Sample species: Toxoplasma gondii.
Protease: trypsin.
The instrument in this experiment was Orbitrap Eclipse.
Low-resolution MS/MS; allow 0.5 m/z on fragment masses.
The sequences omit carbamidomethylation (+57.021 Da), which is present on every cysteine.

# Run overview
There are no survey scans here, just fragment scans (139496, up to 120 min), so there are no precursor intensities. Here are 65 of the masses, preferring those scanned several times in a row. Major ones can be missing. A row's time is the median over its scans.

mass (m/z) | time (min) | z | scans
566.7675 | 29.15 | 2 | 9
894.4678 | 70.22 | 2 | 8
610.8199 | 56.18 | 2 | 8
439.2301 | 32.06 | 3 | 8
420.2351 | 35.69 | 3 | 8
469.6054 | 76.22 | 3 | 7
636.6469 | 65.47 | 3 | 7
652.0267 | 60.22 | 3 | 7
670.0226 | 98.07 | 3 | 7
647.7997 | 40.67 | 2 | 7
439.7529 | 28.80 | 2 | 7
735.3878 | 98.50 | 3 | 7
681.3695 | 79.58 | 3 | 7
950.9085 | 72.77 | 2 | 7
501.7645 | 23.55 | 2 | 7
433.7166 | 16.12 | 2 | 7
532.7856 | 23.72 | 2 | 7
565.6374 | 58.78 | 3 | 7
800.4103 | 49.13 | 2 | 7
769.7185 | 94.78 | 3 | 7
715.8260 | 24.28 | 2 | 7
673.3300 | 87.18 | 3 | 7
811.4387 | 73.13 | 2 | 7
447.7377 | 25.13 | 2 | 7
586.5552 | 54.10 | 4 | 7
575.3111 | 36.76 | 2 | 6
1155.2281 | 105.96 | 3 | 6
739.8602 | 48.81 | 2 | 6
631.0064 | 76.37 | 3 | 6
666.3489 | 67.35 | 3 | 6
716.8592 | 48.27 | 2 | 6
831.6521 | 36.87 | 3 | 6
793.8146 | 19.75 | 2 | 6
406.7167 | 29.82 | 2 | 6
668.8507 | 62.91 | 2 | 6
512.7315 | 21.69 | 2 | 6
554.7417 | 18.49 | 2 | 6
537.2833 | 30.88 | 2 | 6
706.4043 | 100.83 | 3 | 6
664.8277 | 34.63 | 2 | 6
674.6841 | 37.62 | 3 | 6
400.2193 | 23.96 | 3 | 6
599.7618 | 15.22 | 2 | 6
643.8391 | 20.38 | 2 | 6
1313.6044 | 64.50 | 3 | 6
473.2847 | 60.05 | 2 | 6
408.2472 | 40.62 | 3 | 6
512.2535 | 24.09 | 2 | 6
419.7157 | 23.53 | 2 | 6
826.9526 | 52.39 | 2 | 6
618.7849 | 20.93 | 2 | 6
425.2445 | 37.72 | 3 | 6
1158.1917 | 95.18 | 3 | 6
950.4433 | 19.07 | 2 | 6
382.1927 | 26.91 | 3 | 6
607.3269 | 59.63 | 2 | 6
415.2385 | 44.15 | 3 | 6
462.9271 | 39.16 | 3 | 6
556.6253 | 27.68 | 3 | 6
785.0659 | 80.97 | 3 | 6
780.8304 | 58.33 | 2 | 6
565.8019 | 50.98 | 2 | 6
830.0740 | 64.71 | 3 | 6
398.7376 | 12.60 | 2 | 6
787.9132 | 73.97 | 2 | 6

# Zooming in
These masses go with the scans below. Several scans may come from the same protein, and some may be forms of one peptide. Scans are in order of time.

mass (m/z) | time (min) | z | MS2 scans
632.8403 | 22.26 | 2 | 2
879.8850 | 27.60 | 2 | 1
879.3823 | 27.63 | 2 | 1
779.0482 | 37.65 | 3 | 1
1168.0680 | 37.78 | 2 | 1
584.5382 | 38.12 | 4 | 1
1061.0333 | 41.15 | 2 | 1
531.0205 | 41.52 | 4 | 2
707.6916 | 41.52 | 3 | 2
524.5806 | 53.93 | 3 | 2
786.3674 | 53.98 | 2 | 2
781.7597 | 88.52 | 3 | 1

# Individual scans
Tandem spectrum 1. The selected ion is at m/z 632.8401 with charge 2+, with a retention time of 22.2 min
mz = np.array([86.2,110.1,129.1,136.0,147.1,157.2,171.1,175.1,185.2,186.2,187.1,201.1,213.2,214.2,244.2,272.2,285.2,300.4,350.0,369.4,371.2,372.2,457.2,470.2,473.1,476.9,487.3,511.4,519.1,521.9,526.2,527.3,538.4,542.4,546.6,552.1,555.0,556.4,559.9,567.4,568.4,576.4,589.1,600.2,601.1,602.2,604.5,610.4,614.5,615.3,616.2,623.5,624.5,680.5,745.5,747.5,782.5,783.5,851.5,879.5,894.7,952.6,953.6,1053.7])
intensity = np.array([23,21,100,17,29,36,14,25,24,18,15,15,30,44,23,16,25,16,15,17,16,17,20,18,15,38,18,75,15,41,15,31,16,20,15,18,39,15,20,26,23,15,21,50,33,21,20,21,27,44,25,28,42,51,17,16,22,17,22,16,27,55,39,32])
Best hit: GVGVSGKPLCYK (prob. 0.99)
Protein: Peptidyl-prolyl cis-trans isomerase (TGME49_230520, A0A125YLU4)
Fragment ions: a2 or y1-H2O 129.1; y8 952.6; y5 680.5; b3 214.2; y8 M+1 953.6; y10 2+ 555.0; y8 2+ 476.9; b2 157.2; y1 147.1; b7-H2O 567.4; a4 285.2; immonium L/I 86.2; y11 2+ 604.5; b6 457.2; y3 470.2; a5 372.2; immonium Y 136.0

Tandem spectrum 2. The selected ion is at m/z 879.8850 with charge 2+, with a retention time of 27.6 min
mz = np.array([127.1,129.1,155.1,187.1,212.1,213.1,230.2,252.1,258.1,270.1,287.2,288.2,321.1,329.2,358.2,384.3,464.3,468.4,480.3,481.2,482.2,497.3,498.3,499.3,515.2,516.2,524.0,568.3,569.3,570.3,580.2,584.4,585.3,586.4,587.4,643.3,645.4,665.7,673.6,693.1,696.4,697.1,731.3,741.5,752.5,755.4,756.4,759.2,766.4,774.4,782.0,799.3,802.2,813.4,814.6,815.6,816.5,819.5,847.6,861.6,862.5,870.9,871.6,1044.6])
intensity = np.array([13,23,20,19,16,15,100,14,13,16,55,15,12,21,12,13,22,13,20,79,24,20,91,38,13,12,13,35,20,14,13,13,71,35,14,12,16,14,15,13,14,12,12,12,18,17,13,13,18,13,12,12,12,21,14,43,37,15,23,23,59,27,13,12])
Best hit: GEAGAEASTGNVESPNGPN isolated at M+1 (prob. 0.99)
Protein: Uncharacterized protein (TGME49_207020, A0A125YKH4)
Fragment ions: y2 or a3 230.2; y5 498.3; y5-NH3 481.2; y6 585.3; y3 287.2; y5 M+1 499.3; b7-H2O 568.3; y6 M+1 586.4; y5-NH3 M+1 482.2; y8 813.4; y5-H2O 480.3; b6-H2O 497.3; b2 187.1; y2-H2O 212.1; a8 645.4; y7-H2O 696.4; b9 774.4; b6 515.2; b3 258.1; a5 358.2; b12 1044.6

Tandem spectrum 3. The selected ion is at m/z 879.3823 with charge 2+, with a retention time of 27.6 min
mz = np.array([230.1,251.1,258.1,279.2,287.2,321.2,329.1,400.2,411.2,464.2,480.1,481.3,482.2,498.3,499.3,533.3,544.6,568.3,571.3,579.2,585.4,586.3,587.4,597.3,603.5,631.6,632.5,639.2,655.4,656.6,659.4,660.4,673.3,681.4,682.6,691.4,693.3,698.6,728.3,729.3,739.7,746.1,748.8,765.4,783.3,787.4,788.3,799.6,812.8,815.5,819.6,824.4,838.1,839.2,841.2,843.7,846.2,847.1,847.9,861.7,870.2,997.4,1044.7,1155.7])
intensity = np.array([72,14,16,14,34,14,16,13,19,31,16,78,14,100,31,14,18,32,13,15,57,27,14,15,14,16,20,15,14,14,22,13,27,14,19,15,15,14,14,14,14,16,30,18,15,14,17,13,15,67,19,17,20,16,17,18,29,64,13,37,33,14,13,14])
Best hit: GEAGAEASTGNVESPNGPN (prob. 0.90)
Protein: Uncharacterized protein (TGME49_207020, A0A125YKH4)
Fragment ions: y5 498.3; y5-NH3 481.3; y2 or a3 230.1; y6 585.4; y3 287.2; precursor-H2O 2+ 870.2; y5 M+1 499.3; b8 673.3; b3 258.1; y5-NH3 M+1 482.2; b8-H2O 655.4

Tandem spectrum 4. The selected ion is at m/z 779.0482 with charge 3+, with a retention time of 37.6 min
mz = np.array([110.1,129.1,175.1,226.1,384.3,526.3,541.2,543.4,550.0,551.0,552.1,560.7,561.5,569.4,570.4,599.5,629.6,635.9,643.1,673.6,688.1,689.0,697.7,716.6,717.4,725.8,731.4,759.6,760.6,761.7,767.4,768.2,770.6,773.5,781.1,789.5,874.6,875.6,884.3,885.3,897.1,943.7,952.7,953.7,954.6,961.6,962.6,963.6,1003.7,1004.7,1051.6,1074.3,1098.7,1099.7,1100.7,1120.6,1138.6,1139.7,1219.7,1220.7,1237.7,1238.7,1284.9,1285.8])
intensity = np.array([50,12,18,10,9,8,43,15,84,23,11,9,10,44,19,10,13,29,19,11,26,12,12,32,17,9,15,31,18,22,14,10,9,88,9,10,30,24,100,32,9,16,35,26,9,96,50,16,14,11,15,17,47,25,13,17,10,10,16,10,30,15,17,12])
Best hit: STGGEHPSQAVSVHSDSELAALR (prob. 0.99)
Protein: Thioredoxin domain-containing protein (TGME49_266620, A0A125YSV3)
Fragment ions: y17 2+ 884.3; y9 961.6; precursor-H2O 3+ 773.5; y10 2+ 550.0; immonium H 110.1; y9 M+1 962.6; y10 1098.7; b6 569.4; y18 2+ 952.7; y21 3+ 716.6; y7 759.6; y8 874.6; b13 1237.7; b14 2+ 688.1; y10 M+1 1099.7; b6 M+1 570.4; y12 2+ 643.1; y1 175.1; y7 M+1 760.6; y12 1284.9; b12-H2O 1120.6; y21 2+ 1074.3; b13-H2O 1219.7; y18-H2O 2+ or y9-H2O 943.7; b11 1051.6; b13 M+1 1238.7; y5 543.4; b15 2+ 731.4; y12 M+1 1285.8; y20 3+ 697.7; y11 2+ 599.5; b13-H2O M+1 1220.7; b12 1138.6; b18 2+ 897.1

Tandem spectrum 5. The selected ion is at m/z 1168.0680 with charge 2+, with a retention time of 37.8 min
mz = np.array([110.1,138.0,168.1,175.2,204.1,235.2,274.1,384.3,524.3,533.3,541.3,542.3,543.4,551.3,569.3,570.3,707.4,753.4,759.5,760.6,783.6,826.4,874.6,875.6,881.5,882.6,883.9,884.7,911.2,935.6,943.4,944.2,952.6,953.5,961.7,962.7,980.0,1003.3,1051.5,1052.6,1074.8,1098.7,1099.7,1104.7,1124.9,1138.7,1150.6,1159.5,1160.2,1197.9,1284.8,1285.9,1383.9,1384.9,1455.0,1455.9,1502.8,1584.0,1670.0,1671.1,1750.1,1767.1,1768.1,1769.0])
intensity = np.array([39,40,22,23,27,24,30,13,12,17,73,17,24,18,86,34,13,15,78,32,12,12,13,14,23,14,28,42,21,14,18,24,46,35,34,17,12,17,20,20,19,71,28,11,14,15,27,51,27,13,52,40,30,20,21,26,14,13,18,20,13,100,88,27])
The same neutral mass as scan 4, in a different charge state and at about the same time. The peaks in common include scan 4's b11, b12, y1, y7, y8, y9, y10 and y12.
Best hit: STGGEHPSQAVSVHSDSELAALR (prob. 0.99)
Protein: Thioredoxin domain-containing protein (TGME49_266620, A0A125YSV3)
Fragment ions: y17 1767.1; y17 M+1 1768.1; b6 569.3; y7 759.5; a6 541.3; y10 1098.7; y12 1284.8; precursor-H2O 2+ 1159.5; b10 952.6; y12 M+1 1285.9; immonium H 110.1; b10 M+1 953.5; b6 M+1 570.3; y9 961.7; y7 M+1 760.6; y13 1383.9; y10 M+1 1099.7; b9 881.5; y1 175.2; y14 1455.0; y16 M+1 1671.1; b11 1051.5; y13 M+1 1384.9; y16 1670.0; b6-H2O 551.3; y9 M+1 962.7; b12 1138.7; b8 753.4; b10-NH3 935.6; b9 M+1 882.6; y22 2+ 1124.9; y17-NH3 1750.1; y8 874.6; y11 1197.9

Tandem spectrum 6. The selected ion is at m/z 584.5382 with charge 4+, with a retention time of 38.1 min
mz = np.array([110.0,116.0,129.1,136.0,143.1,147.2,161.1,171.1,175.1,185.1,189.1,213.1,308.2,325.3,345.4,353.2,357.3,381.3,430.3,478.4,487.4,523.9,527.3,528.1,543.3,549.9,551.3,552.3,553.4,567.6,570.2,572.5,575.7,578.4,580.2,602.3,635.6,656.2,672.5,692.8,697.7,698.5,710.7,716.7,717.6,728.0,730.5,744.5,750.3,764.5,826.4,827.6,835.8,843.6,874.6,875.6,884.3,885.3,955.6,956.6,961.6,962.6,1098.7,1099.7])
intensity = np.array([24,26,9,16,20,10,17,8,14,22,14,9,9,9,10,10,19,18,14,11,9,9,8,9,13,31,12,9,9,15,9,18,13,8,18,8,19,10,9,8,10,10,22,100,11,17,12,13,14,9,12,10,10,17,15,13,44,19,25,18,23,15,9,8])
The same neutral mass as scan 4, at another charge and at about the same time. Recurring here: that scan's y5, y8, y9, y10, y10 2+, y17 2+, y20 3+ and y21 3+.
Best hit: STGGEHPSQAVSVHSDSELAALR (prob. 0.99)
Protein: Thioredoxin domain-containing protein (TGME49_266620, A0A125YSV3)
Fragment ions: y21 3+ 716.7; y17 2+ 884.3; y10 2+ 549.9; immonium H 110.0; y9 961.6; y18 3+ 635.6; precursor-H2O 4+ 580.2; y14 2+ 728.0; a2 161.1; y8 874.6; y9 M+1 962.6; b2 189.1; y1 175.1; y4 430.3; y5 543.3; b6-H2O 551.3; y20 3+ 697.7; y16 2+ 835.8; y10 1098.7; y6 672.5; y13 2+ 692.8

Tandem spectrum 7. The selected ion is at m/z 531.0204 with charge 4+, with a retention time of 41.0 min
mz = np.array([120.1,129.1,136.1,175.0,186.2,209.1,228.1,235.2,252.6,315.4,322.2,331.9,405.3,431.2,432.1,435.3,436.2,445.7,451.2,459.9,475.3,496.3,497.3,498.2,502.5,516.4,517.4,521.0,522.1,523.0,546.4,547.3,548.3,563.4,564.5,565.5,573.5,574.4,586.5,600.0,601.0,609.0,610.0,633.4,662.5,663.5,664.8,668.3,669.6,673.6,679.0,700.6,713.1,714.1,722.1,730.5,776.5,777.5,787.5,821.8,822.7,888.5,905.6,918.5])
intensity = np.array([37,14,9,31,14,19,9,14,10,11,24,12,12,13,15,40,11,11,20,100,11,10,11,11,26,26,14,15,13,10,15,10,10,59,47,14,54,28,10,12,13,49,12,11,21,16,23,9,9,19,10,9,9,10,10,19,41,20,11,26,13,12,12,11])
Best hit: AHSAHTGAQGLNAENVQLFR (prob. 0.99)
Protein: Thioredoxin domain-containing protein (TGME49_266620, A0A125YSV3)
Fragment ions: b10 2+ 459.9; y4 563.4; b12 2+ 573.5; b13 2+ 609.0; y6 776.5; y3 435.3; immonium F 120.1; y1 175.0; b11 2+ 516.4; y2 322.2; y5 662.5; y6 M+1 777.5; b14 2+ 673.6; b2 209.1; b15 2+ or y13 2+ 730.5; y7-NH3 888.5; y7 905.6; b7 2+ or y5 2+ 331.9; b10 918.5; y3 M+1 436.2

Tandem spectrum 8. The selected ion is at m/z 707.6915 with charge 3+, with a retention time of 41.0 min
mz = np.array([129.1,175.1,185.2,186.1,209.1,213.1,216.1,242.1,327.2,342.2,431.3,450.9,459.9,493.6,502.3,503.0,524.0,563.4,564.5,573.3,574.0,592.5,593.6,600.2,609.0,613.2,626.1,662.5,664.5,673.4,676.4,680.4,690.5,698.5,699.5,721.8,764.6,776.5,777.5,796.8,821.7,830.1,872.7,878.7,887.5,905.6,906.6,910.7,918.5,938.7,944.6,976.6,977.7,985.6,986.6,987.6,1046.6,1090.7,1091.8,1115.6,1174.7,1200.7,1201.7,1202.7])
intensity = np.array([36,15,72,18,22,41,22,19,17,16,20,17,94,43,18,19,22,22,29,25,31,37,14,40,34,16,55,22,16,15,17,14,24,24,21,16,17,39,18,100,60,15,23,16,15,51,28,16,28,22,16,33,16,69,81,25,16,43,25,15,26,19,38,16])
The same neutral mass as scan 7, in a different charge state and at about the same time. Shared peaks include that scan's b12 2+, b13 2+, b14 2+, y1, y4, y5, y6 and y7.
Best hit: AHSAHTGAQGLNAENVQLFR (prob. 0.99)
Protein: Thioredoxin domain-containing protein (TGME49_266620, A0A125YSV3)
Fragment ions: b10 2+ 459.9; y7 905.6; y9 1090.7; y6 776.5; b13 2+ 609.0; y8 976.6; b12-H2O 2+ 564.5; b10 918.5; y7 M+1 906.6; b12 2+ 573.3; y9 M+1 1091.8; y4 563.4; b2 209.1; y5 662.5; b9 2+ 431.3; y6 M+1 777.5; b10-H2O 2+ 450.9; b14-H2O 2+ 664.5; y8 M+1 977.7; b14 2+ 673.4; y1 175.1; y7-H2O 887.5

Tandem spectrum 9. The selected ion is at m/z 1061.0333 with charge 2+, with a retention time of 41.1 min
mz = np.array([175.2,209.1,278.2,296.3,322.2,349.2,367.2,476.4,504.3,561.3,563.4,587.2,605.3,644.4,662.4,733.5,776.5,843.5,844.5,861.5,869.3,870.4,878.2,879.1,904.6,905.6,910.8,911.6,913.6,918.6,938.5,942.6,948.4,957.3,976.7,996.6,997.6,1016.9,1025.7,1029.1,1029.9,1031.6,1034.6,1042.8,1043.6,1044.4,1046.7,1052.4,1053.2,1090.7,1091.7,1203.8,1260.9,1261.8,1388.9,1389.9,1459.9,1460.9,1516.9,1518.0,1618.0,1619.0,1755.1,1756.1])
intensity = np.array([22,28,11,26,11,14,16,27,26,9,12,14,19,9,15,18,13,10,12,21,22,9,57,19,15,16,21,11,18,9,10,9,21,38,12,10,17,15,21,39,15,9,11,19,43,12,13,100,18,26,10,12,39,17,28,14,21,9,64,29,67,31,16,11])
The same neutral mass as scan 7, in a different charge state and at about the same time. Shared peaks include scan 7's b2, b10, y1, y2, y4, y6 and y7.
Best hit: AHSAHTGAQGLNAENVQLFR (prob. 0.99)
Protein: Thioredoxin domain-containing protein (TGME49_266620, A0A125YSV3)
Fragment ions: precursor-H2O 2+ 1052.4; y15 1618.0; y14 1516.9; y16 2+ 878.2; y11 1260.9; y18 2+ 957.3; y15 M+1 1619.0; y14 M+1 1518.0; b2 209.1; y12 1388.9; a5 476.4; y9 1090.7; b5 504.3; b3 296.3; y1 175.2; y16-H2O 2+ 869.3; y13 1459.9; b9 861.5; y19 2+ 1025.7; b6 605.3; b8 733.5; y17 2+ 913.6; y11 M+1 1261.8; y7 905.6; b4 367.2; y16 1755.1; b7 or y5 662.4; b4-H2O 349.2; y12 M+1 1389.9; y6 776.5; y10 1203.8; y4 563.4; b9-NH3 844.5; y8 976.7; b3-H2O 278.2; y16 M+1 1756.1; y2 322.2; b9-H2O 843.5; y9 M+1 1091.7; b11 1031.6; y13 M+1 1460.9; b7-H2O 644.4; b10 918.6

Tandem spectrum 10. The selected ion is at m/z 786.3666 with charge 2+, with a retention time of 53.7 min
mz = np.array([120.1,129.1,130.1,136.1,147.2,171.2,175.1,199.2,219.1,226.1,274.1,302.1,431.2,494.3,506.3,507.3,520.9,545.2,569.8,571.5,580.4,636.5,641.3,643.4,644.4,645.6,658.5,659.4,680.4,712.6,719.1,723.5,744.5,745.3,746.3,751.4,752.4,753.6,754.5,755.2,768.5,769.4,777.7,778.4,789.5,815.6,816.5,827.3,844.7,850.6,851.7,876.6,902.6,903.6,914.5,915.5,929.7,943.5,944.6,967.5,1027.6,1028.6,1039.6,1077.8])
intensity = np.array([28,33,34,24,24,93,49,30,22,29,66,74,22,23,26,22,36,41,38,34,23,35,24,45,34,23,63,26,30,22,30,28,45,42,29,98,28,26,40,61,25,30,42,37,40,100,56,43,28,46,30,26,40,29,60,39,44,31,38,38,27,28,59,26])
Best hit: DWENLVATHSM[Oxidation]PR (prob. 0.99)
Protein: Thioredoxin domain-containing protein (TGME49_266620, A0A125YSV3)
Fragment ions: y7 815.6; b2 302.1; a2 274.1; b5 658.5; y8 914.5; y7 M+1 816.5; y1 175.1; y5 643.4; y6 744.5; b8 929.7; precursor-H2O 2+ 777.7; b4 545.2; y8 M+1 915.5; y10 2+ 571.5; y9 1027.6; y4 506.3; b5 M+1 659.4; b5-NH3 641.3; b3 431.2

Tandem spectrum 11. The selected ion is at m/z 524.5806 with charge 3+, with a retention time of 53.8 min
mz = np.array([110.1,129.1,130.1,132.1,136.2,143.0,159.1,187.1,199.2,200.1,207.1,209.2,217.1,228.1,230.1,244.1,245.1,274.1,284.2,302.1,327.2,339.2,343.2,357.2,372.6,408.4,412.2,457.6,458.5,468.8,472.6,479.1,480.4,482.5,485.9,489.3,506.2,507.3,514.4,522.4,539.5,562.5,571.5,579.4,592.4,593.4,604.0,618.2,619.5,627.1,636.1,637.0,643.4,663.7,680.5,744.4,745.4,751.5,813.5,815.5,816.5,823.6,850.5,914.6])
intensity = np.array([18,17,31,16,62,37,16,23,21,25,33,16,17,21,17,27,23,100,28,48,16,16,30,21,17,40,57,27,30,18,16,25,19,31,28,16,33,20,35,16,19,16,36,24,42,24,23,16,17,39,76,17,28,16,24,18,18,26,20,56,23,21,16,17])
The same neutral mass as scan 10, at another charge and at about the same time. Shared peaks include that scan's b2, y4, y5, y6, y7, y8 and y10 2+.
Best hit: DWENLVATHSM[Oxidation]PR (prob. 0.99)
Protein: Thioredoxin domain-containing protein (TGME49_266620, A0A125YSV3)
Fragment ions: a2 274.1; y11 2+ 636.1; y7 815.5; b2 302.1; y7 2+ 408.4; y10 2+ 571.5; y9 2+ 514.4; y4 506.2; y9 3+ 343.2; b2-H2O 284.2; y5 643.4; y7 M+1 816.5; y6 744.4; immonium H 110.1; y6 2+ 372.6; y8 914.6; immonium W 159.1; y4-NH3 489.3

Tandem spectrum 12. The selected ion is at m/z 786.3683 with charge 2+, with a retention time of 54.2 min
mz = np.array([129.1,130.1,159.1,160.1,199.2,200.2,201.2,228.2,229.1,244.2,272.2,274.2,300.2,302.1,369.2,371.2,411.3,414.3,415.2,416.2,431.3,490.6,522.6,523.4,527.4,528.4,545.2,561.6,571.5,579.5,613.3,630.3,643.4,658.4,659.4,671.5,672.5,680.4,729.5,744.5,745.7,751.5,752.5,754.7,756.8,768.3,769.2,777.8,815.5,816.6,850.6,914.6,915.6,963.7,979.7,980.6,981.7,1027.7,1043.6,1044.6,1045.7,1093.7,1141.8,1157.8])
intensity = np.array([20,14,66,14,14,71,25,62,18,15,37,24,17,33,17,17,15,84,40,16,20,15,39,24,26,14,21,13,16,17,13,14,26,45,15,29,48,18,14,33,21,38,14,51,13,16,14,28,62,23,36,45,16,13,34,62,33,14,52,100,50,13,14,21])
The same neutral mass as scan 11, in a different charge state and at about the same time. Recurring here: scan 11's b2, y5, y6, y7, y8 and y10 2+.
Best hit: DWENLVATHSM[Oxidation]PR (prob. 0.99)
Protein: Thioredoxin domain-containing protein (TGME49_266620, A0A125YSV3)
Fragment ions: immonium W 159.1; y7 815.5; y8 914.6; b5 658.4; y2 272.2; y6 744.5; b2 302.1; b4-H2O 527.4; y5 643.4; a2 274.2; y7 M+1 816.6; b4 545.2; b3 431.3; y10 2+ 571.5; y8 M+1 915.6; b5 M+1 659.4; a5 630.3; y9 1027.7; y10 1141.8

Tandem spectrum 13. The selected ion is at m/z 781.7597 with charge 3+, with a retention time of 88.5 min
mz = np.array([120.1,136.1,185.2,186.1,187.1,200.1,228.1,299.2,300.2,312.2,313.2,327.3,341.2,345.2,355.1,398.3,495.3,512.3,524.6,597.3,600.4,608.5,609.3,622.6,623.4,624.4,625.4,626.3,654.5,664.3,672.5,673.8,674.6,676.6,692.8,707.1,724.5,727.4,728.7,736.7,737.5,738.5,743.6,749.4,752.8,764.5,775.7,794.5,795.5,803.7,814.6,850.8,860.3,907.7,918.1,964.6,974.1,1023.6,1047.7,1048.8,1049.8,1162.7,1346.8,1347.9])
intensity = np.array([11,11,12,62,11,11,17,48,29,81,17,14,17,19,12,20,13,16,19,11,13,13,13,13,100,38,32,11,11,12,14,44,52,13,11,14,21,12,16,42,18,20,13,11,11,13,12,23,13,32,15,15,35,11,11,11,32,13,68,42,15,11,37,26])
Best hit: ANIVNILTGTPSDPTLLPVDHR (prob. 0.99)
Protein: Zinc finger, C3HC4 type (RING finger) domain-containing protein (TGME49_281520, S8F9S2)
Fragment ions: y5 623.4; y2 312.2; y9 1047.7; b2 186.1; b3 299.2; y12 2+ 673.8; y9 M+1 1048.8; y5 M+1 624.4; y12 1346.8; y16 2+ 860.3; y15 2+ 803.7; y12 M+1 1347.9; y15-H2O 2+ 794.5; y13 2+ 724.5; b4 398.3; b7 738.5; y9 2+ 524.6; b5 512.3; b5-NH3 495.3; y19 2+ 1023.6; b6-NH3 608.5; y17-H2O 2+ 907.7; y10 1162.7; y18-H2O 2+ 964.6

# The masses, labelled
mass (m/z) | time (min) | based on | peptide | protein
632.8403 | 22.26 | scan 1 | GVGVSGKPLCYK | Peptidyl-prolyl cis-trans isomerase (A0A125YLU4)
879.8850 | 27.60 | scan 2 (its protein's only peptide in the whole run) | GEAGAEASTGNVESPNGPN isolated at M+1 | Uncharacterized protein (A0A125YKH4) (rests on one peptide)
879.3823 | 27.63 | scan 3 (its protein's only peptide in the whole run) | GEAGAEASTGNVESPNGPN | Uncharacterized protein (A0A125YKH4) (rests on one peptide)
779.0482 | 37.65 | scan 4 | STGGEHPSQAVSVHSDSELAALR | Thioredoxin domain-containing protein (A0A125YSV3)
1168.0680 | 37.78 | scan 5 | STGGEHPSQAVSVHSDSELAALR | Thioredoxin domain-containing protein (A0A125YSV3)
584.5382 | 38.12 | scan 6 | STGGEHPSQAVSVHSDSELAALR | Thioredoxin domain-containing protein (A0A125YSV3)
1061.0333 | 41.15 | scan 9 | AHSAHTGAQGLNAENVQLFR | Thioredoxin domain-containing protein (A0A125YSV3)
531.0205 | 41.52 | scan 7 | AHSAHTGAQGLNAENVQLFR | Thioredoxin domain-containing protein (A0A125YSV3)
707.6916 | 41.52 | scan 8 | AHSAHTGAQGLNAENVQLFR | Thioredoxin domain-containing protein (A0A125YSV3)
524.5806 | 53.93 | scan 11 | DWENLVATHSM[Oxidation]PR | Thioredoxin domain-containing protein (A0A125YSV3)
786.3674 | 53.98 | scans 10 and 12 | DWENLVATHSM[Oxidation]PR | Thioredoxin domain-containing protein (A0A125YSV3)
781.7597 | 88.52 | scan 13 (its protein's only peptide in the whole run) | ANIVNILTGTPSDPTLLPVDHR | Zinc finger, C3HC4 type (RING finger) domain-containing protein (S8F9S2) (rests on one peptide)

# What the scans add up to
- Scans 4, 5, 6, 7, 8, 9, 10, 11 and 12: 3 peptides of Thioredoxin domain-containing protein (TGME49_266620, A0A125YSV3). These scans cover residues 41-60, 68-90 and 178-190 of its 207 residues.